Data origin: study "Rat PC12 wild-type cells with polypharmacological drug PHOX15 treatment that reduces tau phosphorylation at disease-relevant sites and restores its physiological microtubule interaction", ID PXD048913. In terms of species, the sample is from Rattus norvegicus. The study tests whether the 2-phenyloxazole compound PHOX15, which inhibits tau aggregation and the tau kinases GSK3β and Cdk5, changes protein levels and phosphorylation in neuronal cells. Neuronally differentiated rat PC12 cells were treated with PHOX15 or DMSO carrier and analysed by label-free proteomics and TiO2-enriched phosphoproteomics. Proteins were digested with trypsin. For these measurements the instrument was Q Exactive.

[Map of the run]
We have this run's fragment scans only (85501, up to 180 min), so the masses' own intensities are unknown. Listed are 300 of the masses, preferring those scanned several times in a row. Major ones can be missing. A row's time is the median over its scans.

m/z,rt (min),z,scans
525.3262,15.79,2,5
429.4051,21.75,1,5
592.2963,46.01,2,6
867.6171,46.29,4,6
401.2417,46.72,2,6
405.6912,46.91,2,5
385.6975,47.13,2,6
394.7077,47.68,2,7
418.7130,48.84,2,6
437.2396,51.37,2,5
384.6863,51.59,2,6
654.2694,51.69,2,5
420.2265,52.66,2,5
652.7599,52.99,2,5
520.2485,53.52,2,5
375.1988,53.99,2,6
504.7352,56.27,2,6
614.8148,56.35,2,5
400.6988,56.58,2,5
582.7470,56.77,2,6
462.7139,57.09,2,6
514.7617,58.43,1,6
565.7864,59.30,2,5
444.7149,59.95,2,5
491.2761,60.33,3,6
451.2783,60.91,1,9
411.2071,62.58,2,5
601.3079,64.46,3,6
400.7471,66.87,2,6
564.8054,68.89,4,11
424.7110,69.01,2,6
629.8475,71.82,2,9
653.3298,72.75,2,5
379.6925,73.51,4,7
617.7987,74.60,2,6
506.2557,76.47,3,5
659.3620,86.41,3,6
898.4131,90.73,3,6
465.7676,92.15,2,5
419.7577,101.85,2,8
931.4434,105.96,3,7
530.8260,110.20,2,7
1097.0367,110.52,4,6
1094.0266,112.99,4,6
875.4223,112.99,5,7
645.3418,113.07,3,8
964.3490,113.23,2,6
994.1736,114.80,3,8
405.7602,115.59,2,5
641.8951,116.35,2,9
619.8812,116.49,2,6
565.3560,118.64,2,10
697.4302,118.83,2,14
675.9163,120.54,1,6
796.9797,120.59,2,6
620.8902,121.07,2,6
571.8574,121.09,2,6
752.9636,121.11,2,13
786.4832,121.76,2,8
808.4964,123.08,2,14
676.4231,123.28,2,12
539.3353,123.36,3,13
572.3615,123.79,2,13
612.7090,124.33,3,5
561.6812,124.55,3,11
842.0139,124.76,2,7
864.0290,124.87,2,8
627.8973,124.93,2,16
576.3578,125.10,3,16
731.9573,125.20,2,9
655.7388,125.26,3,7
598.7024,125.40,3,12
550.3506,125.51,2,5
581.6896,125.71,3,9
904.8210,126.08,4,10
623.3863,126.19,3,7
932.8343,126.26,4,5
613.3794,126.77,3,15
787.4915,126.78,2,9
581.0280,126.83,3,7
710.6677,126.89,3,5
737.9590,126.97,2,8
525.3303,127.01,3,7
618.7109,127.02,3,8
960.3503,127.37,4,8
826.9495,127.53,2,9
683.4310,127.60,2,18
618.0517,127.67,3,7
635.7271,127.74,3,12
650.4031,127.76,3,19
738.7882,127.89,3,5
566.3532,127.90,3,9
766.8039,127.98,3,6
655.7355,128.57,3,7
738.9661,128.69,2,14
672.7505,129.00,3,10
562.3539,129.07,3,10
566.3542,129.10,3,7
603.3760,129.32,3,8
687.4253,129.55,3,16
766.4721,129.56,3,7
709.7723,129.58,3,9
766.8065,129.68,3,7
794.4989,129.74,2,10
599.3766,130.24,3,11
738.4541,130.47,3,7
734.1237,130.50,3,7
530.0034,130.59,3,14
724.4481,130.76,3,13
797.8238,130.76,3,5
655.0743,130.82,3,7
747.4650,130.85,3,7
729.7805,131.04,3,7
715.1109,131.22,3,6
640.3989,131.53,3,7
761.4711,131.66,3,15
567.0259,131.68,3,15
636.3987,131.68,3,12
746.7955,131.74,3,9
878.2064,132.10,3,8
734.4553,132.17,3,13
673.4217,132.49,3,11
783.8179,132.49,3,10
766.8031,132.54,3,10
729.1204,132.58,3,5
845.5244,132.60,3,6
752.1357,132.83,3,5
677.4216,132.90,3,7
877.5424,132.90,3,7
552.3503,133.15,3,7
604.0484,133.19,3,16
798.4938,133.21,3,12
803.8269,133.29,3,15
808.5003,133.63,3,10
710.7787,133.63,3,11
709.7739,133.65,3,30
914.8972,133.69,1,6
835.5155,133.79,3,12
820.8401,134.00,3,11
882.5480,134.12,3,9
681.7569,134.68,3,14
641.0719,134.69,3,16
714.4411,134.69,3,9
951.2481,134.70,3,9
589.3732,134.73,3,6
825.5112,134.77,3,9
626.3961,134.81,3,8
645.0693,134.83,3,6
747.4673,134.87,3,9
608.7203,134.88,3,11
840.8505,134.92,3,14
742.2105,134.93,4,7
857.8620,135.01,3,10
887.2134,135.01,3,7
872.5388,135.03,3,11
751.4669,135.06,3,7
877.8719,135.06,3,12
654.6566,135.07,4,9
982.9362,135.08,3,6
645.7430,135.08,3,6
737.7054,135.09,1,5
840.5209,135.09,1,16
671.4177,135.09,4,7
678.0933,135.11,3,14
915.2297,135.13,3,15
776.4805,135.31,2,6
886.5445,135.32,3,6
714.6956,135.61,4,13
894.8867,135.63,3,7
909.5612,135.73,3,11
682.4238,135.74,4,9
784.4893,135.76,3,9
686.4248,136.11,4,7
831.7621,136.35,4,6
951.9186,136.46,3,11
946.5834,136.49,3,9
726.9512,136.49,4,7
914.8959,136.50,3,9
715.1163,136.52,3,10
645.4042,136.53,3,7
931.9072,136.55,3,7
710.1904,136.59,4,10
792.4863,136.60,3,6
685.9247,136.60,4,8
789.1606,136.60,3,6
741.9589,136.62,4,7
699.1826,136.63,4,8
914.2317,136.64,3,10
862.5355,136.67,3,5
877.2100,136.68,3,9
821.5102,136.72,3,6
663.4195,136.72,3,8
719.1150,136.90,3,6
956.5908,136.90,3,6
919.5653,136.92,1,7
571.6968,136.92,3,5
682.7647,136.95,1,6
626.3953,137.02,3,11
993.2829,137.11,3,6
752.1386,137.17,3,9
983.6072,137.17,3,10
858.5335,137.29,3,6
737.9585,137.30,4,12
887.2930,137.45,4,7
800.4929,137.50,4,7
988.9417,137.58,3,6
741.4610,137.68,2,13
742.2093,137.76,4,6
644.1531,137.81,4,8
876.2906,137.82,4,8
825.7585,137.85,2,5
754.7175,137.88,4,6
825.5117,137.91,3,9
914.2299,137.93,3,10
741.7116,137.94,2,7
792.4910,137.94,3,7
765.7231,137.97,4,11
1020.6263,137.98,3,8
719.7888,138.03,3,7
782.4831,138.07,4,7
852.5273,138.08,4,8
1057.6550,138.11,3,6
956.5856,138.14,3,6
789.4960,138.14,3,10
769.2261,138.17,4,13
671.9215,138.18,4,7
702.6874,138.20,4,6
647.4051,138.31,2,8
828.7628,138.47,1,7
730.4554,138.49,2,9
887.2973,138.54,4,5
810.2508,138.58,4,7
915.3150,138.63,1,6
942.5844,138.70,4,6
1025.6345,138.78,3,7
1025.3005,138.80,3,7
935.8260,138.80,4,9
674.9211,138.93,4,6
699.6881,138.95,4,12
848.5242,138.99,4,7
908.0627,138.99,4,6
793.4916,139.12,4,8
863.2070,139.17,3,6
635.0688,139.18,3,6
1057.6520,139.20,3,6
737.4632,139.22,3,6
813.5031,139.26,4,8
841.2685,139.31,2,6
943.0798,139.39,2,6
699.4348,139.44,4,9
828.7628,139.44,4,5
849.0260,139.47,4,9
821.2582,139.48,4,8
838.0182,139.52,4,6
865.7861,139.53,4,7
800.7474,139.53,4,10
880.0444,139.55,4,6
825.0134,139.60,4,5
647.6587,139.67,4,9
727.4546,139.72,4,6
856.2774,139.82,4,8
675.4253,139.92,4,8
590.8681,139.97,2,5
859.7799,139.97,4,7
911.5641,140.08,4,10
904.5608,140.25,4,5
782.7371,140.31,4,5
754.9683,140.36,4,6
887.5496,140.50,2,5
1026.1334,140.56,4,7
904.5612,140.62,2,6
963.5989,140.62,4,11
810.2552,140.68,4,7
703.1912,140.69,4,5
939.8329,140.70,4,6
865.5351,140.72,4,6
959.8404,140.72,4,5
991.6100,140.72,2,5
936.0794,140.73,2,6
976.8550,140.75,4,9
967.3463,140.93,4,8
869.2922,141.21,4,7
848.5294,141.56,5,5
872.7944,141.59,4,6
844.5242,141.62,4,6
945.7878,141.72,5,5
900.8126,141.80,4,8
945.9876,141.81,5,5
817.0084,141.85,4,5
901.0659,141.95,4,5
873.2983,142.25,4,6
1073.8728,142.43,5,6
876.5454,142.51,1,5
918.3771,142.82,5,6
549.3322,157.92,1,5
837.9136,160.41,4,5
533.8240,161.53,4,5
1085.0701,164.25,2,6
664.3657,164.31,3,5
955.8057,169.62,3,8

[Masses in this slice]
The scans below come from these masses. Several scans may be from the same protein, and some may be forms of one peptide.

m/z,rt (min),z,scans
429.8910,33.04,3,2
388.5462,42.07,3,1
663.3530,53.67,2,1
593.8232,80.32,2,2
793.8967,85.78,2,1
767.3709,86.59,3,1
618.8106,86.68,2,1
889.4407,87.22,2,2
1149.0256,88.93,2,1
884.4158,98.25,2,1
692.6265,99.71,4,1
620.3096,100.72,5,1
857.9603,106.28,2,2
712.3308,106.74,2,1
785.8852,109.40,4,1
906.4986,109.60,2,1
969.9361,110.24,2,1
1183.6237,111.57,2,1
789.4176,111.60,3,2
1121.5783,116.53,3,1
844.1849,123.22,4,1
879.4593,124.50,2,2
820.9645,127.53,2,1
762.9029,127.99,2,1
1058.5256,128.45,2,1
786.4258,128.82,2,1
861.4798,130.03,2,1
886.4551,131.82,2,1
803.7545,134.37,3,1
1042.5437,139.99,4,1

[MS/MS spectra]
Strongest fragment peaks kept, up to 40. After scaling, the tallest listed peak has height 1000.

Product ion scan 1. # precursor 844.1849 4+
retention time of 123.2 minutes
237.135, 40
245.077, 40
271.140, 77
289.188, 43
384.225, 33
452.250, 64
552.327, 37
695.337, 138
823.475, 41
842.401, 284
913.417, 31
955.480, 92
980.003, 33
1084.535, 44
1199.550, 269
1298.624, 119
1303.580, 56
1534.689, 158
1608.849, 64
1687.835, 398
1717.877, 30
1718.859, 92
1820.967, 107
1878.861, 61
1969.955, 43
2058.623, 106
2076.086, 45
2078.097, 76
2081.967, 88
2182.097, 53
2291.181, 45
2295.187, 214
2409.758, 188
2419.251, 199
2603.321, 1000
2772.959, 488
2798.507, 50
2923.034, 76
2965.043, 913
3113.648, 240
Fragment matches:
289.188	y3
452.250	y4
695.337	y6
842.401	y7
955.480	y8
1084.535	y9
1199.550	y10
1298.624	y11
552.327	b5
823.475	b8
2076.086	b20
2419.251	b23
1717.877	b17-H2O
1718.859	b17-NH3
980.003	b19-H2O++
Sequences that fit: {"RGLPQLGTLGAGNHYAEIQVVDEIFNEYAAK": 0.90}
Source protein: RNA-splicing ligase RtcB homolog (Rtcb, Q6AYT3)

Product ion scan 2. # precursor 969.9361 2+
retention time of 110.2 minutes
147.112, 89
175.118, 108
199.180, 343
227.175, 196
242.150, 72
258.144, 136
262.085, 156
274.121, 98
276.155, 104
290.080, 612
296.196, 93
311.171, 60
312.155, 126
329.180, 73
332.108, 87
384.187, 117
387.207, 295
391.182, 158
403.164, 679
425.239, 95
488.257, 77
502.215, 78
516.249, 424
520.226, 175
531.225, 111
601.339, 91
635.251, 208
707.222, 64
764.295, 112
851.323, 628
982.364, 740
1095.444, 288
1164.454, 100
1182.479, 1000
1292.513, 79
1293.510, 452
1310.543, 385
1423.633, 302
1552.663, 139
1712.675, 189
Fragment matches:
147.112	y1
276.155	y2
391.182	y3
520.226	y4
635.251	y5
764.295	y6
851.323	y7
982.364	y8
1095.444	y9
1182.479	y10
1310.543	y11
1423.633	y12
1552.663	y13
1712.675	y14
227.175	b2
387.207	b3
516.249	b4
258.144	y2-H2O
502.215	y4-H2O
1292.513	y11-H2O
1293.510	y11-NH3
199.180	a2
242.150	int LQ
262.085	int C(cam)E-CO
274.121	int LC(cam)
290.080	int C(cam)E
311.171	int LQS-H2O
329.180	int LQS
332.108	int SED
403.164	int LC(cam)E
531.225	int C(cam)ELQ
Sequences that fit: {"LLC(cam)ELQSIMSEDEDEK": 0.99}
Source protein: Swi5-dependent recombination DNA repair protein 1 homolog (Sfr1, Q6TXG9)

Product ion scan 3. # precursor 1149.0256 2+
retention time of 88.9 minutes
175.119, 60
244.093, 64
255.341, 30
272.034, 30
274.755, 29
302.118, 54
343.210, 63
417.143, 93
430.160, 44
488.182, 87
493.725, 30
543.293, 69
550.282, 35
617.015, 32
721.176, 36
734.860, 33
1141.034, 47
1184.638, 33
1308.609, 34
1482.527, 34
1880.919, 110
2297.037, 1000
Fragment matches:
175.119	y1
343.210	y3
543.293	y5
550.282	y10++
1880.919	y18
302.118	b2
417.143	b3
488.182	b4
1308.609	y12-NH3
430.160	int DAEN
Sequences that fit: {"(ac)-MQDAENVAAPEAAEERAEPAR": 0.90}
Source protein: Eukaryotic translation initiation factor 3 subunit B (Eif3b, Q4G061)

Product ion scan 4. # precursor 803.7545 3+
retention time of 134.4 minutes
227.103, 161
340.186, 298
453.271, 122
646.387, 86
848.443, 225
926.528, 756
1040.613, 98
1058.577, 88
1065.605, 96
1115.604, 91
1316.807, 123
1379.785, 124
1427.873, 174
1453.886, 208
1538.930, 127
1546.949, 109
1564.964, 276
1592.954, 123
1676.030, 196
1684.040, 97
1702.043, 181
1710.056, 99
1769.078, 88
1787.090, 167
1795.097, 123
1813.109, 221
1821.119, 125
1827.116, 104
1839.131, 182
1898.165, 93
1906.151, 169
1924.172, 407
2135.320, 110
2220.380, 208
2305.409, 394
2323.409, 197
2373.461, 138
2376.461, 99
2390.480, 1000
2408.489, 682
Fragment matches:
646.387	y6
848.443	y8
1058.577	y10
1115.604	y11
Sequences that fit: {"(carb)-LAMLQEHVESLGPISDLASTVR": 0.30}
Source protein: Cytoskeleton-associated protein 4 (Ckap4, D3ZH41), if the peptide is right

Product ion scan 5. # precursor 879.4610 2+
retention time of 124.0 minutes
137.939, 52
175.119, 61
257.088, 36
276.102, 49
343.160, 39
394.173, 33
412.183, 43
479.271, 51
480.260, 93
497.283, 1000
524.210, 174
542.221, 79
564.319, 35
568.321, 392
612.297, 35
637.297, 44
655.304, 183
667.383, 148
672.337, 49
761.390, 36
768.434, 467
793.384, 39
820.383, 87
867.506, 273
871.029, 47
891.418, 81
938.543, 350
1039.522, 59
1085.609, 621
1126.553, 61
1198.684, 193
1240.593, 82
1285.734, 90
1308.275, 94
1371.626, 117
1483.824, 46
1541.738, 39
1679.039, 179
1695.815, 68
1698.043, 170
Fragment matches:
175.119	y1
497.283	y5
568.321	y6
667.383	y7
768.434	y8
867.506	y9
938.543	y10
1085.609	y11
1198.684	y12
1285.734	y13
1483.824	y15
820.383	b8
891.418	b9
480.260	y5-NH3
257.088	b3-H2O
542.221	b6-H2O
655.304	b7-H2O
343.160	int SGPT
Sequences that fit: {"(carb)-SSGPTSLFAVTVAPPGAR": 0.85}
Source protein: Heterogeneous nuclear ribonucleoprotein U (Hnrnpu, Q6IMY8)

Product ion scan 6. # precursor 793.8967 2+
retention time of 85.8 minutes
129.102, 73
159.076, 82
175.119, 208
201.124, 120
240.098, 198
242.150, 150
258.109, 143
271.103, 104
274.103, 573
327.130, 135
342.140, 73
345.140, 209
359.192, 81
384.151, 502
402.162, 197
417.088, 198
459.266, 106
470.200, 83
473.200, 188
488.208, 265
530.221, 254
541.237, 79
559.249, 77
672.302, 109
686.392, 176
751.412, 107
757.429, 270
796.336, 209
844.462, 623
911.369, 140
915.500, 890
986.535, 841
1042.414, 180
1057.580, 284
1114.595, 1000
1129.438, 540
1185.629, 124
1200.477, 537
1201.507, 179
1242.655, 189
Fragment matches:
175.119	y1
459.266	y4
686.392	y6
757.429	y7
844.462	y8
915.500	y9
986.535	y10
1057.580	y11
1114.595	y12
1185.629	y13
1242.655	y14
258.109	b3
345.140	b4
402.162	b5
473.200	b6
530.221	b7
672.302	b9
240.098	b3-H2O
327.130	b4-H2O
384.151	b5-H2O
Sequences that fit: {"(ac)-ASGSGAGAAASANLNAVR": 0.99}
Source protein: Mitotic spindle organizing protein 1 (Mzt1, A0A8I5ZZ71)
Probable co-eluting peptide: TGDIASMDEQGFC(cam)R [z=2] - b2 159.076, b3 274.103, y6 796.336, y7 911.369, y8 1042.414, y9 1129.438, y10 1200.477

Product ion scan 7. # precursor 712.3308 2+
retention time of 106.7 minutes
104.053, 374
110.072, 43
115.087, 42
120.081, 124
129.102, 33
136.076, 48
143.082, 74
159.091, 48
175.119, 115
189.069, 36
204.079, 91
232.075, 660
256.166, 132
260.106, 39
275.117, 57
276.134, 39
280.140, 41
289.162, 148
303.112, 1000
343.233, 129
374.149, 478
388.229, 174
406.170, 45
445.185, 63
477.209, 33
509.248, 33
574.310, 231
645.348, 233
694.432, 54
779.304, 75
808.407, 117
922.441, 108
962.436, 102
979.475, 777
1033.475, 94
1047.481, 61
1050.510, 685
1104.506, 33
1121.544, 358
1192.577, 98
Fragment matches:
175.119	y1
289.162	y2
388.229	y3
574.310	y4
645.348	y5
808.407	y6
922.441	y7
979.475	y8
1050.510	y9
1121.544	y10
1192.577	y11
232.075	b2
303.112	b3
374.149	b4
445.185	b5
779.304	b8
962.436	y8-NH3
1033.475	y9-NH3
204.079	a2
275.117	a3
115.087	int AA-CO
143.082	int AA
406.170	int AGNY
104.053	imm M
136.076	imm Y
159.091	imm W
Sequences that fit: {"(carb)-GMAAAGNYAWVNR": 0.90}
Source protein: RNA-splicing ligase RtcB homolog (Rtcb, Q6AYT3)

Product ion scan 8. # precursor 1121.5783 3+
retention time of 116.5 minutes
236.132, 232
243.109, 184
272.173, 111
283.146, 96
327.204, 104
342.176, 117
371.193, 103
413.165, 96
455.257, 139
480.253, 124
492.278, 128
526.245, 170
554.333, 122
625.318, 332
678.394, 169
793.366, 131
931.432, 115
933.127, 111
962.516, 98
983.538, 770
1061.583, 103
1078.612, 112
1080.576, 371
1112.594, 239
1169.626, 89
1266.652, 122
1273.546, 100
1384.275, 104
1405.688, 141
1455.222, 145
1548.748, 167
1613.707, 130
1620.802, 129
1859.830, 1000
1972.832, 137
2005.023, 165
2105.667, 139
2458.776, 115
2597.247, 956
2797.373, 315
Fragment matches:
1080.576	y11
1266.652	y13
1859.830	y18
2597.247	y25
327.204	b3
455.257	b4
554.333	b5
625.318	y5-NH3
342.176	int NQV
413.165	int PGEE
Sequences that fit: {"VLNQVVLPGEELVLPDHEDADGLGGPGEQPLR": 0.60}
Source protein: Ribosomal RNA-processing protein 40 (Exosc3, D3ZT51), if the peptide is right

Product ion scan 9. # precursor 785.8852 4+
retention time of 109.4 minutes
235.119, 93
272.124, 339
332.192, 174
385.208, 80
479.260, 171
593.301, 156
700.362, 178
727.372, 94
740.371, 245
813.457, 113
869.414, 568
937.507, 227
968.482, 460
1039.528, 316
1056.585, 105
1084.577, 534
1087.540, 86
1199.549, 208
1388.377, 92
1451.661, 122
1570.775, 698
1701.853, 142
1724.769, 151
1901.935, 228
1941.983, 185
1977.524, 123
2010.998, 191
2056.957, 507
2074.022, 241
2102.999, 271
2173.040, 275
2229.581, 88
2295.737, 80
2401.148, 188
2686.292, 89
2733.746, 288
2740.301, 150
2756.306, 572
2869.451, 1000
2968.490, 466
Fragment matches:
332.192	y3
479.260	y4
593.301	y5
740.371	y6
869.414	y7
968.482	y8
1039.528	y9
1199.549	y10
2056.957	y17
2756.306	y23
2968.490	y25
272.124	b2
385.208	b3
727.372	b6
937.507	b8
1084.577	b9
1941.983	b16
2173.040	b18
2401.148	b20
1056.585	a9
235.119	int PH
Sequences that fit: {"(carb)-EVLADRPLFPHVLC(cam)HNC(cam)AVEFNFGQK": 0.85}
Source protein: Heterogeneous nuclear ribonucleoprotein U (Hnrnpu, Q6IMY8)

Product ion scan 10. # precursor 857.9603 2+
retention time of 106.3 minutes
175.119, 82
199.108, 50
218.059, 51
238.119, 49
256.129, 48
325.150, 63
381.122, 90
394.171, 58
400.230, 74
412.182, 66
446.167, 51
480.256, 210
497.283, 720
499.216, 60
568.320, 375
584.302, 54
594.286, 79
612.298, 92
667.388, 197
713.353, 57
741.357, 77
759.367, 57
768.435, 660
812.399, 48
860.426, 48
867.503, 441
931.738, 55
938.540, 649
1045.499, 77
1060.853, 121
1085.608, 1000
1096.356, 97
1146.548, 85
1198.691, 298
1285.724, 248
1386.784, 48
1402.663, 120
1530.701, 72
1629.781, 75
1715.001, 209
Relative to scan 5, the neutral mass is about 43.00 Da lighter. Recurring here: scan 5's y6, y7, y8, y9, y10, y11, y12 and y13.
Fragment matches:
175.119	y1
400.230	y4
497.283	y5
568.320	y6
667.388	y7
768.435	y8
867.503	y9
938.540	y10
1085.608	y11
1198.691	y12
1285.724	y13
1386.784	y14
480.256	y5-NH3
412.182	b5-H2O
499.216	b6-H2O
612.298	b7-H2O
759.367	b8-H2O
199.108	int PT
238.119	int GPT-H2O
256.129	int GPT
Sequences that fit: {"SSGPTSLFAVTVAPPGAR": 0.99}
Source protein: Heterogeneous nuclear ribonucleoprotein U (Hnrnpu, Q6IMY8)
Probable co-eluting peptide: AGAPNGLFNVVQGGAATGQFLC(cam)QHR [z=3] - y5 713.353, y8 1045.499, y9 1146.548, y13 1402.663, y15 1629.781

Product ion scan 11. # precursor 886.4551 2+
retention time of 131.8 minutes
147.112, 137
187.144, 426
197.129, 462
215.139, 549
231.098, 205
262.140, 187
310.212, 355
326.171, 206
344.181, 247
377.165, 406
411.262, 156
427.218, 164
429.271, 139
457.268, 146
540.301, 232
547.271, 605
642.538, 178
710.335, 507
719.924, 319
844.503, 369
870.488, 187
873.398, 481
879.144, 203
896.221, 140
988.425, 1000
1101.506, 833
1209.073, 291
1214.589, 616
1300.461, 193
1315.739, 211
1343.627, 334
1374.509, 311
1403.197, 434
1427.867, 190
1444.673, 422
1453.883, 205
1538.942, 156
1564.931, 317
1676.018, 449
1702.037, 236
Fragment matches:
147.112	y1
262.140	y2
377.165	y3
547.271	y5
710.335	y6
873.398	y7
988.425	y8
1101.506	y9
1214.589	y10
1343.627	y11
1444.673	y12
215.139	b2
429.271	b4
197.129	b2-H2O
310.212	b3-H2O
411.262	b4-H2O
540.301	b5-H2O
187.144	a2
231.098	int TE
326.171	int LTE-H2O
344.181	int LTE
457.268	int LTEL
Sequences that fit: {"LTLTELIDYYGIDDK": 0.99}
Source protein: Swi5-dependent recombination DNA repair protein 1 homolog (Sfr1, Q6TXG9)

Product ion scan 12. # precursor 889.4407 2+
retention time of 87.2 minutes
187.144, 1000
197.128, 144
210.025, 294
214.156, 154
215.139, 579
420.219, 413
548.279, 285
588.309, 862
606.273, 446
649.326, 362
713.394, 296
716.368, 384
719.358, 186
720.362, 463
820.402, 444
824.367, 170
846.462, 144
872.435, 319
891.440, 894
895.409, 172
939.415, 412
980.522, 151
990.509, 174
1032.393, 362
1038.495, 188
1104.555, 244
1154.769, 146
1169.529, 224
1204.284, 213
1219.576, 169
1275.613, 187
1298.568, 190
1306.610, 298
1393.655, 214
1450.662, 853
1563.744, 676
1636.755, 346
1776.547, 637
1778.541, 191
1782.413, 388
Fragment matches:
606.273	y5
719.358	y6
820.402	y7
891.440	y8
990.509	y9
1104.555	y10
1219.576	y11
1306.610	y12
1393.655	y13
1450.662	y14
1563.744	y15
215.139	b2
197.128	b2-H2O
187.144	a2
Sequences that fit: {"TILGSSDNVATLSNEEK": 0.99}
Source protein: Family with sequence similarity 169, member A (Fam169a, A0A8I6G2A6)

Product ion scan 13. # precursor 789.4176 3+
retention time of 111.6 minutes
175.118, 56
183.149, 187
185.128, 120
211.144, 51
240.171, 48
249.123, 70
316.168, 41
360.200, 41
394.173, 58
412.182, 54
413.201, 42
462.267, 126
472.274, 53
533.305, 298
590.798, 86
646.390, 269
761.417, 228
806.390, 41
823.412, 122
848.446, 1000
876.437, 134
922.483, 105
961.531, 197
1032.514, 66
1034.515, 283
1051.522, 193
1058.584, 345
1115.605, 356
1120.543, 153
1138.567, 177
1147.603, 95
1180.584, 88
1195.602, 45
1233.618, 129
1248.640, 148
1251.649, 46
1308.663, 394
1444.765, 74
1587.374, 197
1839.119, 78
Fragment matches:
175.118	y1
462.267	y4
533.305	y5
646.390	y6
761.417	y7
848.446	y8
961.531	y9
1058.584	y10
1115.605	y11
1444.765	y14
185.128	b2
316.168	b3
823.412	b7
922.483	b8
1051.522	b9
1138.567	b10
1251.649	b11
1308.663	b12
806.390	b7-NH3
1120.543	b10-H2O
1233.618	b11-H2O
183.149	int PI-CO
211.144	int PI
413.201	int PISD
Sequences that fit: {"LAMLQEHVESLGPISDLASTVR": 0.99}
Source protein: Cytoskeleton-associated protein 4 (Ckap4, D3ZH41)

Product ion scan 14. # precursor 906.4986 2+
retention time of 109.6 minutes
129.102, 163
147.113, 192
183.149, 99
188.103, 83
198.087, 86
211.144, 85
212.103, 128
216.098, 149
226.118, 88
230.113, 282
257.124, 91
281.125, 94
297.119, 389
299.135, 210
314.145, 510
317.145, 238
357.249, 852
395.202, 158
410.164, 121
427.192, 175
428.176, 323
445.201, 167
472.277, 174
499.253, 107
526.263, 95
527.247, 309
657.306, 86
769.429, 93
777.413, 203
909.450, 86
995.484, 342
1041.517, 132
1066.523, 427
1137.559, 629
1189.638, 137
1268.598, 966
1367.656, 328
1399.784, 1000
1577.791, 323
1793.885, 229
Fragment matches:
147.113	y1
1189.638	y11
1399.784	y13
314.145	b3
129.102	y1-H2O
297.119	b3-NH3
395.202	b4-H2O
Sequences that fit: {"QGQVPLNSTALQDLISK": 0.90}
Source protein: Dystonin (Dst, A0A8I5ZQD4)
Probable co-eluting peptide: QSTQVMAASMSAFDPLK [z=2] - b2 216.098, b3 317.145, y3 357.249, b4 445.201, y4 472.277, y7 777.413, y9 995.484, y10 1066.523, y11 1137.559, y12 1268.598

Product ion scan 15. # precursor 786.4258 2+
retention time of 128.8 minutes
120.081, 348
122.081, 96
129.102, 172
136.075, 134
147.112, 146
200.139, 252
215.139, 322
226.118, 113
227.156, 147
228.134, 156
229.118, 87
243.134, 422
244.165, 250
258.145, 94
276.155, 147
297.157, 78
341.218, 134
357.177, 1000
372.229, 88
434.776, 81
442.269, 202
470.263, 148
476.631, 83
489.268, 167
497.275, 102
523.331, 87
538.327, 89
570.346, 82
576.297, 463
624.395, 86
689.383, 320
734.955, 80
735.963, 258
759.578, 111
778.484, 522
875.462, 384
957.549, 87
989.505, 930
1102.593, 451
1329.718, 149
Fragment matches:
147.112	y1
276.155	y2
489.268	y4
576.297	y5
689.383	y6
875.462	y7
989.505	y8
1102.593	y9
1329.718	y11
243.134	b2
357.177	b3
470.263	b4
129.102	y1-H2O
258.145	y2-H2O
215.139	a2
442.269	a4
200.139	int NL-CO
228.134	int NL
229.118	int VE
341.218	int NLL
Sequences that fit: {"IENLLNWLSNVEK": 0.99}
Source protein: Dystonin (Dst, A0A8I5ZQD4)

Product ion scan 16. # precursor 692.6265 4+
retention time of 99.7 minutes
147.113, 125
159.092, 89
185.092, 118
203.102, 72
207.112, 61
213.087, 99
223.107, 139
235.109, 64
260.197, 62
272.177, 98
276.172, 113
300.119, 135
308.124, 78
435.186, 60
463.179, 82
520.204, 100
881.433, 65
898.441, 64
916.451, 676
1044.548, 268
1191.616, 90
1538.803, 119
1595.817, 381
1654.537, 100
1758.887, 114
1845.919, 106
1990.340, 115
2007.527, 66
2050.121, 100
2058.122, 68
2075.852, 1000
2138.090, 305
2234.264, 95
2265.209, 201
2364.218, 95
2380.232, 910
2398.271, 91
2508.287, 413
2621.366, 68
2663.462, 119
Fragment matches:
147.113	y1
260.197	y2
2050.121	b16
2265.209	b18
2380.232	b19
2508.287	b20
2621.366	b21
159.092	imm W
Sequences that fit: {"DRFC(cam)QLLWRPRPPTLLSQDQIK": 0.60}
Source protein: Eukaryotic translation initiation factor 3 subunit B (Eif3b, Q4G061), if the peptide is right
Probable co-eluting peptide: ETSYGLSFFKPQPGNFEK [z=3] - y8 916.451, y9 1044.548, y10 1191.616, y13 1538.803, y14 1595.817, y15 1758.887, y16 1845.919

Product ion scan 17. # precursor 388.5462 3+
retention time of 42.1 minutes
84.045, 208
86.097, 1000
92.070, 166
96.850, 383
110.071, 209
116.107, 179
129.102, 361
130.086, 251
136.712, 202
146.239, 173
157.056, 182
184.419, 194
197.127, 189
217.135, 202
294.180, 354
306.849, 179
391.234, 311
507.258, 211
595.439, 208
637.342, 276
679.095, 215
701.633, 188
Fragment matches: none made
Sequences that fit: unidentified

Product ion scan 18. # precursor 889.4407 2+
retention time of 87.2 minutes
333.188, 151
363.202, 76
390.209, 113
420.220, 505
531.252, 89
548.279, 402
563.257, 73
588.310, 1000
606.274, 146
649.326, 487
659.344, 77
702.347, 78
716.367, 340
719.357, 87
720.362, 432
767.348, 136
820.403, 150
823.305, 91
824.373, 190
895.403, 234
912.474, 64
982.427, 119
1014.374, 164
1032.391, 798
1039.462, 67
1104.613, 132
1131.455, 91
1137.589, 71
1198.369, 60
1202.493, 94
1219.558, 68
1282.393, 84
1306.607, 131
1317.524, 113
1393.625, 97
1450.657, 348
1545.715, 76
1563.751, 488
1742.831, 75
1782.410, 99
The same precursor as scan 12 and at about the same time. The peaks in common include that scan's y5, y6, y7, y11, y12, y13, y14 and y15.
Fragment matches:
606.274	y5
719.357	y6
820.403	y7
1219.558	y11
1306.607	y12
1393.625	y13
1450.657	y14
1563.751	y15
1545.715	y15-H2O
Sequences that fit: {"TILGSSDNVATLSNEEK": 0.99}
Source protein: Family with sequence similarity 169, member A (Fam169a, A0A8I6G2A6)

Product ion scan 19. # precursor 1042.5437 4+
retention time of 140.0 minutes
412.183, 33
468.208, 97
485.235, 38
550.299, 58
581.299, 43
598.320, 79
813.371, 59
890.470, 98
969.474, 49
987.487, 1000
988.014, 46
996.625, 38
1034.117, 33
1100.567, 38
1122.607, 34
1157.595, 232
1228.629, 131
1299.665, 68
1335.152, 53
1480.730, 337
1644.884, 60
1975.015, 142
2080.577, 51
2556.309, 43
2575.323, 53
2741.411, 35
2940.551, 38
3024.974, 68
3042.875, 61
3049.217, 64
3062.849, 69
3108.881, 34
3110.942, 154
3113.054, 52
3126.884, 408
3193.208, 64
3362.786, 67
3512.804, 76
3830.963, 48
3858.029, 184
Fragment matches:
550.299	y4
987.487	y8
1100.567	y9
1157.595	y10
1228.629	y11
1299.665	y12
485.235	b5
598.320	b6
969.474	y8-H2O
2741.411	y25-NH3
468.208	b5-NH3
581.299	b6-NH3
412.183	int QDPA
Sequences that fit: {"QGLGELPGTVESLQEQVHLLLSQDPAQAAGLPPQDFLDR": 0.60}
Source protein: Cytoskeleton-associated protein 4 (Ckap4, D3ZH41), if the peptide is right

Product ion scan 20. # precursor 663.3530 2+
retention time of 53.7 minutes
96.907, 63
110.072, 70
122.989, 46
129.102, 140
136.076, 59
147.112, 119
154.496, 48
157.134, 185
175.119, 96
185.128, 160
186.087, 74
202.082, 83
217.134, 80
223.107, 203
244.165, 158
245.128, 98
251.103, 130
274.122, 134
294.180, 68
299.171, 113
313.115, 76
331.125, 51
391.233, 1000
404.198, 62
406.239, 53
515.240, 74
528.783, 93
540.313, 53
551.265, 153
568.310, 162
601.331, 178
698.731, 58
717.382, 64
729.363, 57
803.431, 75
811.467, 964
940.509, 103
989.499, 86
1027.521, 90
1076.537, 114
Fragment matches:
147.112	y1
244.165	y2
601.331	y6
811.467	y8
406.239	y8++
940.509	y9
185.128	b2
299.171	b3
515.240	b5
129.102	y1-H2O
157.134	a2
313.115	int NSE-H2O
331.125	int NSE
568.310	int PIGTQA
Sequences that fit: {"LANSEPIGTQAPK": 0.90}
Source protein: Dystonin (Dst, A0A8I5ZQD4)

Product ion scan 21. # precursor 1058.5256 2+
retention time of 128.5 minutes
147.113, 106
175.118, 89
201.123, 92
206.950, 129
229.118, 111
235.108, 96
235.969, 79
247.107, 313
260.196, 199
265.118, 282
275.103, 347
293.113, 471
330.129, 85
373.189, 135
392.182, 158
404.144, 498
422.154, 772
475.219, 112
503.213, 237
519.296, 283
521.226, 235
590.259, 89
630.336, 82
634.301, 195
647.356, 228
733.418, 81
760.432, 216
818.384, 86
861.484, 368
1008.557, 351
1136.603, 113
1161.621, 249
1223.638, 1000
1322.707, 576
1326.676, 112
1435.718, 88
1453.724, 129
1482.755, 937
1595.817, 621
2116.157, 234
Fragment matches:
147.113	y1
260.196	y2
519.296	y4
647.356	y5
760.432	y6
861.484	y7
1008.557	y8
1136.603	y9
1223.638	y10
1322.707	y11
1482.755	y12
1595.817	y13
293.113	b2
422.154	b3
521.226	b4
634.301	b5
630.336	y5-NH3
275.103	b2-H2O
404.144	b3-H2O
503.213	b4-H2O
265.118	a2
201.123	int EV-CO
229.118	int EV
373.189	int VLC(cam)
392.182	int YEV
Sequences that fit: {"EYEVLC(cam)VSQFTLQC(cam)VLK": 0.99}
Source protein: D-aminoacyl-tRNA deacylase (Dtd1, B0K014)

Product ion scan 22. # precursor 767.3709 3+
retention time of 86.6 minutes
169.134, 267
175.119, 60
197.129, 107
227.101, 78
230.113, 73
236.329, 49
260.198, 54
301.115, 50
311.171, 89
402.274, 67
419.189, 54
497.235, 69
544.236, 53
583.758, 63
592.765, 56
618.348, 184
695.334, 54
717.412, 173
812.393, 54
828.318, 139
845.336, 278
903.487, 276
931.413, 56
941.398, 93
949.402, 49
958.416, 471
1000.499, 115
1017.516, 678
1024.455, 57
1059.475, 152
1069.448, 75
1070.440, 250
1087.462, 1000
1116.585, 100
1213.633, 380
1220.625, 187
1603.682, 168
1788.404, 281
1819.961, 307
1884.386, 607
Fragment matches:
260.198	y2
402.274	y4
618.348	y6
717.412	y7
903.487	y9
1017.516	y10
1116.585	y11
1213.633	y12
1000.499	y19++
301.115	b3
845.336	b8
958.416	b9
1087.462	b10
544.236	b10++
592.765	b11++
828.318	b8-NH3
941.398	b9-NH3
1069.448	b10-H2O
1070.440	b10-NH3
583.758	b11-H2O++
1059.475	a10
169.134	int PV-CO
197.129	int PV
227.101	int EP
311.171	int PVN
497.235	int PVNGE
Sequences that fit: {"QDGDRDSALEPVNGEVTDAALK": 0.99}
Source protein: Family with sequence similarity 169, member A (Fam169a, A0A8I6G2A6)

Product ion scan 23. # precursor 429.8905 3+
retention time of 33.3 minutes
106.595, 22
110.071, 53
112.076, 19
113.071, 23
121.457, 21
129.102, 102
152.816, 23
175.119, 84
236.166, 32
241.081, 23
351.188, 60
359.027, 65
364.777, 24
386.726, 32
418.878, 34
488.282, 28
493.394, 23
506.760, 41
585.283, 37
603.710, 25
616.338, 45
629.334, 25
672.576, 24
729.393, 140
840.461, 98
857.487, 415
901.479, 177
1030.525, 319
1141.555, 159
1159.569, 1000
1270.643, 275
Fragment matches:
175.119	y1
488.282	y4
616.338	y5
386.726	y6++
901.479	y7
1030.525	y8
1159.569	y9
506.760	y8-H2O++
1141.555	y9-H2O
Sequences that fit: {"KEEERQEALR": 0.90}
Source protein: Complexin-2 (Cplx2, P84087) (or a close relative)

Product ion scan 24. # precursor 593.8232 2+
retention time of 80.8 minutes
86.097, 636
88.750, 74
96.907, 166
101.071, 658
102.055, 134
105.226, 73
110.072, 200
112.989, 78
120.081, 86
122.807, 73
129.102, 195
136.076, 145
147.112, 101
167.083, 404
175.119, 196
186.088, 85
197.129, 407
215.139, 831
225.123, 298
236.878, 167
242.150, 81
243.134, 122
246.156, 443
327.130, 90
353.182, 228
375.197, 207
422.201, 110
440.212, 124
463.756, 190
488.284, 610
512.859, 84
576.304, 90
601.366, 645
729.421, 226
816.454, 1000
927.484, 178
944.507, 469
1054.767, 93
Fragment matches:
175.119	y1
246.156	y2
375.197	y3
488.284	y4
601.366	y5
729.421	y6
816.454	y7
944.507	y8
243.134	b2
927.484	y8-NH3
463.756	y8-H2O++
225.123	b2-H2O
353.182	b3-H2O
440.212	b4-H2O
102.055	a1
215.139	a2
242.150	int LQ
86.097	imm L/I
101.071	imm Q
Sequences that fit: {"ELQSQILEAR": 0.99}
Source protein: Dolichol-phosphate mannosyltransferase subunit 3 (Dpm3, D3ZIJ5)

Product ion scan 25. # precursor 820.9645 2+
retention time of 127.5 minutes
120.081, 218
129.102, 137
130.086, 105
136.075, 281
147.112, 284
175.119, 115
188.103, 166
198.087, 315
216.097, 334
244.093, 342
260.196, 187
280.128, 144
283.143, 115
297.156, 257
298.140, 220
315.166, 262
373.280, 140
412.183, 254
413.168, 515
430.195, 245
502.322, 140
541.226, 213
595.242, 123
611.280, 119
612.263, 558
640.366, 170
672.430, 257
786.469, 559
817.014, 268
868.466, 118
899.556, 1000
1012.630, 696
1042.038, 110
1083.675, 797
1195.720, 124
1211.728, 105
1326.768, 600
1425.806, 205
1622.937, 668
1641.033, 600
Fragment matches:
147.112	y1
260.196	y2
373.280	y3
502.322	y4
672.430	y6
786.469	y7
899.556	y8
1012.630	y9
1083.675	y10
1211.728	y11
1326.768	y12
1425.806	y13
216.097	b2
315.166	b3
430.195	b4
129.102	y1-H2O
130.086	y1-NH3
198.087	b2-H2O
297.156	b3-H2O
298.140	b3-NH3
412.183	b4-H2O
413.168	b4-NH3
541.226	b5-NH3
611.280	b6-H2O
612.263	b6-NH3
188.103	a2
244.093	int DQ
Sequences that fit: {"QSVDQALLNGLELLK": 0.99}
Source protein: Dystonin (Dst, A0A8I5ZQD4)

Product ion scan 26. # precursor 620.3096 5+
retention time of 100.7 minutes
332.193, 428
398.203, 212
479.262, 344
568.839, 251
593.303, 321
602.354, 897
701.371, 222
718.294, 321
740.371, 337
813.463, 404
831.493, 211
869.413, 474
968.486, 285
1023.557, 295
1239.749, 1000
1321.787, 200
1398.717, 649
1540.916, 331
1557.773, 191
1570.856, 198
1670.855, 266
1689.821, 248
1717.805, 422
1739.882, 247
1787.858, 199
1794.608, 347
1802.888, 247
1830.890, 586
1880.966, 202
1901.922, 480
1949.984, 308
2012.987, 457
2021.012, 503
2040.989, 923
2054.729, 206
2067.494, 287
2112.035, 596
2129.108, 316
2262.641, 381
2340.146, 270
Against scan 9, this peptide measures about 43.00 Da lighter. Recurring here: scan 9's y3, y4, y5, y6, y7 and y8.
Fragment matches:
332.193	y3
479.262	y4
593.303	y5
740.371	y6
869.413	y7
968.486	y8
1023.557	b9-H2O
1880.966	b16-H2O
2040.989	b17-H2O
2112.035	b18-H2O
2340.146	b20-H2O
Sequences that fit: {"EVLADRPLFPHVLC(cam)HNC(cam)AVEFNFGQK": 0.60}
Source protein: Heterogeneous nuclear ribonucleoprotein U (Hnrnpu, Q6IMY8), if the peptide is right

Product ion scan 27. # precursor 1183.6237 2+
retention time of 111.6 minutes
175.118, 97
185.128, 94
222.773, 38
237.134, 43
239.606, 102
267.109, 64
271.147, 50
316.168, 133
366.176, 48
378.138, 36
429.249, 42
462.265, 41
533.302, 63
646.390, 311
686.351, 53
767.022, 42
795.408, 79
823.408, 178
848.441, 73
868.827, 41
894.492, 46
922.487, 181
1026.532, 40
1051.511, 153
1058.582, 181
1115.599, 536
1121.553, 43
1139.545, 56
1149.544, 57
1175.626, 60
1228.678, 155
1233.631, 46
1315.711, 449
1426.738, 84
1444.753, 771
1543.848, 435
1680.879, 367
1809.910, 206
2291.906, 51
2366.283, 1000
Same neutral mass as scan 13, in a different charge state and at about the same time. Recurring here: that scan's y1, y4, y5, y6, y8, y10, y11 and y14.
Fragment matches:
175.118	y1
462.265	y4
533.302	y5
646.390	y6
848.441	y8
1058.582	y10
1115.599	y11
1228.678	y12
1315.711	y13
1444.753	y14
1543.848	y15
1680.879	y16
1809.910	y17
185.128	b2
316.168	b3
429.249	b4
686.351	b6
823.408	b7
922.487	b8
1051.511	b9
1426.738	y14-H2O
1233.631	b11-H2O
795.408	a7
237.134	int HV
267.109	int EH
366.176	int EHV
Sequences that fit: {"LAMLQEHVESLGPISDLASTVR": 0.99}
Source protein: Cytoskeleton-associated protein 4 (Ckap4, D3ZH41)

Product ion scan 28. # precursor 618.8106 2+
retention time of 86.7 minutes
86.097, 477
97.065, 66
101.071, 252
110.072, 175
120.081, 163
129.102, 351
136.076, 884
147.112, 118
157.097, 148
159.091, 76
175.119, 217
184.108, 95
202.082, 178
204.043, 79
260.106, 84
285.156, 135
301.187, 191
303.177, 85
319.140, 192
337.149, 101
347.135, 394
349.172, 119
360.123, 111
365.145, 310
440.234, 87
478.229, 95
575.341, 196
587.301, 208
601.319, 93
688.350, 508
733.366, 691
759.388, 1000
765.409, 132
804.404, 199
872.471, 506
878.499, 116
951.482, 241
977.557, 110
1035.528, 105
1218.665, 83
Fragment matches:
175.119	y1
303.177	y2
440.234	y3
587.301	y4
688.350	y5
759.388	y6
872.471	y7
1035.528	y8
202.082	b2
365.145	b3
478.229	b4
347.135	b3-H2O
337.149	a3
86.097	imm L/I
101.071	imm Q
110.072	imm H
120.081	imm F
136.076	imm Y
Sequences that fit: {"(carb)-GTYLATFHQR": 0.70}
Source protein: Eukaryotic translation initiation factor 3 subunit B (Eif3b, Q4G061), if the peptide is right

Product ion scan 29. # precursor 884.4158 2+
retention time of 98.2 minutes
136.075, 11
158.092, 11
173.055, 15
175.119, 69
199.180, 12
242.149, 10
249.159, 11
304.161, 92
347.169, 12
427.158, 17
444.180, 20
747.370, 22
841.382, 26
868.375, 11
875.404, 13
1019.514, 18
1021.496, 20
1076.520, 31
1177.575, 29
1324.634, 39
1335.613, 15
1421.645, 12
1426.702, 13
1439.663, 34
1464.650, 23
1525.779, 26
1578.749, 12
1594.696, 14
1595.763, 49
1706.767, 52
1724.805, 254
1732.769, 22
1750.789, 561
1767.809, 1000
Fragment matches:
175.119	y1
304.161	y2
747.370	y6
1076.520	y9
1177.575	y10
1324.634	y11
1439.663	y12
1595.763	y13
173.055	b1
444.180	b3
1335.613	b11
1464.650	b12
158.092	y1-NH3
1421.645	y12-H2O
1578.749	y13-NH3
427.158	b3-NH3
875.404	precursor-H2O++
1767.809	precursor
Sequences that fit: {"(carb)-ERDFTSLENTVEER": 0.90}
Source protein: Cytoskeleton-associated protein 4 (Ckap4, D3ZH41)

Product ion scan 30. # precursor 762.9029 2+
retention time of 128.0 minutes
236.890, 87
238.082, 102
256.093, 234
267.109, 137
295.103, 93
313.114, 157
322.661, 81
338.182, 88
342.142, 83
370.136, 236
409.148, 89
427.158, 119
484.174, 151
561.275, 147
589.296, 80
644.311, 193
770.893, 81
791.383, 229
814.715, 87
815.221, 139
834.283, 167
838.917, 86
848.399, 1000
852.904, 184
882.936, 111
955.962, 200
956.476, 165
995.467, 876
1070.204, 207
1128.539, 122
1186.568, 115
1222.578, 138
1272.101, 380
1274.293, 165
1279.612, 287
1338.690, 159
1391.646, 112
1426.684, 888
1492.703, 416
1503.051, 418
Fragment matches:
1338.690	y11
Sequences that fit: {"SVDNLFVVVEEFK": 0.60}
Source protein: THUMP domain containing 3 (Thumpd3, A0A8I6A2Z6), if the peptide is right

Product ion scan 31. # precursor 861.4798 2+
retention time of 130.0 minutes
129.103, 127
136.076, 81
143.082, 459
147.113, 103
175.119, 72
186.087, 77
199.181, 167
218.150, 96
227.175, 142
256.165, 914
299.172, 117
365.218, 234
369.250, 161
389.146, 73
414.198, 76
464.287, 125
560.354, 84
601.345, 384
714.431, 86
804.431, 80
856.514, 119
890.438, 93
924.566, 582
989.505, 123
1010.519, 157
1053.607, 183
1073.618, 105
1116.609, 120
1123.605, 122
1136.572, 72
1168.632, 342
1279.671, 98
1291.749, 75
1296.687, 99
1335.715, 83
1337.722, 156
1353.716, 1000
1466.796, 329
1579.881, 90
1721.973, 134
Fragment matches:
147.113	y1
218.150	y2
365.218	y3
464.287	y4
601.345	y5
714.431	y6
924.566	y8
1053.607	y9
1168.632	y10
1296.687	y11
1353.716	y12
1466.796	y13
1579.881	y14
143.082	b1
256.165	b2
369.250	b3
129.103	y1-H2O
1279.671	y11-NH3
1335.715	y12-H2O
186.087	int GQ
199.181	int LL-CO
227.175	int LL
299.172	int LGQ
414.198	int LGQD
560.354	int PLIHV
Sequences that fit: {"(carb)-VLLGQDEPLIHVFAK": 0.90}
Source protein: RCG42703, isoform CRA_a (Psmg3, A6K1T8)

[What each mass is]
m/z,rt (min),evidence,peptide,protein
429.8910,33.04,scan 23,KEEERQEALR,Cplx2 (or a close relative)
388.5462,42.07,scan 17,not assigned,-
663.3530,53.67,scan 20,LANSEPIGTQAPK,Dst
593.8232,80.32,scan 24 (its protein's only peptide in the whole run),ELQSQILEAR,Dpm3 (rests on one peptide)
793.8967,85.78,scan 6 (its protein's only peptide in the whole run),(ac)-ASGSGAGAAASANLNAVR,Mzt1 (rests on one peptide)
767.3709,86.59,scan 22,QDGDRDSALEPVNGEVTDAALK,Fam169a
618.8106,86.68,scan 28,(carb)-GTYLATFHQR (uncertain),"Eif3b, if the peptide is right"
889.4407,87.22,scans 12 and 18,TILGSSDNVATLSNEEK,Fam169a
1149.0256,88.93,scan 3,(ac)-MQDAENVAAPEAAEERAEPAR,Eif3b
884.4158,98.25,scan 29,(carb)-ERDFTSLENTVEER,Ckap4
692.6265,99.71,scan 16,DRFC(cam)QLLWRPRPPTLLSQDQIK (uncertain),"Eif3b, if the peptide is right"
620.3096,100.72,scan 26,EVLADRPLFPHVLC(cam)HNC(cam)AVEFNFGQK (uncertain),"Hnrnpu, if the peptide is right"
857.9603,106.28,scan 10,SSGPTSLFAVTVAPPGAR,Hnrnpu
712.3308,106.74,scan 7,(carb)-GMAAAGNYAWVNR,Rtcb
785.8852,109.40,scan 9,(carb)-EVLADRPLFPHVLC(cam)HNC(cam)AVEFNFGQK,Hnrnpu
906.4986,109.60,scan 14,QGQVPLNSTALQDLISK,Dst
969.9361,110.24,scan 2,LLC(cam)ELQSIMSEDEDEK,Sfr1
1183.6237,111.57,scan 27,LAMLQEHVESLGPISDLASTVR,Ckap4
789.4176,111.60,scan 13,LAMLQEHVESLGPISDLASTVR,Ckap4
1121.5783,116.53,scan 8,VLNQVVLPGEELVLPDHEDADGLGGPGEQPLR (uncertain),"Exosc3, if the peptide is right"
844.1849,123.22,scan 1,RGLPQLGTLGAGNHYAEIQVVDEIFNEYAAK,Rtcb
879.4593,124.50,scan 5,(carb)-SSGPTSLFAVTVAPPGAR,Hnrnpu
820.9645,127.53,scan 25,QSVDQALLNGLELLK,Dst
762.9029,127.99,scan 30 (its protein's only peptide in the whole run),SVDNLFVVVEEFK (uncertain),"Thumpd3, if the peptide is right (rests on one peptide)"
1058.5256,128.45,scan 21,EYEVLC(cam)VSQFTLQC(cam)VLK,Dtd1
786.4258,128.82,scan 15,IENLLNWLSNVEK,Dst
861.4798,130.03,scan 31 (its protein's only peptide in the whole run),(carb)-VLLGQDEPLIHVFAK,Psmg3 (rests on one peptide)
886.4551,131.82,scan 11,LTLTELIDYYGIDDK,Sfr1
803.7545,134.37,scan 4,(carb)-LAMLQEHVESLGPISDLASTVR (only a guess),"Ckap4, if the peptide is right"
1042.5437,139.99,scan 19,QGLGELPGTVESLQEQVHLLLSQDPAQAAGLPPQDFLDR (uncertain),"Ckap4, if the peptide is right"

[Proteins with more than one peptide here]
- Scans 1 and 7: 2 peptides of RNA-splicing ligase RtcB homolog (Rtcb, Q6AYT3). These scans cover residues 214-244 and 309-321 of its 505 residues.
- Scans 2 and 11: 2 peptides of Swi5-dependent recombination DNA repair protein 1 homolog (Sfr1, Q6TXG9). These scans cover residues 207-237 of its 251 residues.
- Scans 5, 9 and 10: 2 peptides of Heterogeneous nuclear ribonucleoprotein U (Hnrnpu, Q6IMY8). These scans cover residues 180-197 and 411-436 of its 798 residues. Scan 26 may belong here too.
- Scans 12, 18 and 22: 2 peptides of Family with sequence similarity 169, member A (Fam169a, A0A8I6G2A6). These scans cover residues 417-438 and 520-536 of its 666 residues.
- Scans 13, 27 and 29: 2 peptides of Cytoskeleton-associated protein 4 (Ckap4, D3ZH41). These scans cover residues 206-219 and 428-449 of its 575 residues. Scans 4 and 19 may belong here too.
- Scans 14, 15, 20 and 25: 4 peptides of Dystonin (Dst, A0A8I5ZQD4). These scans cover residues 3867-3879, 4276-4292, 5617-5629 and 5758-5772 of its 7701 residues.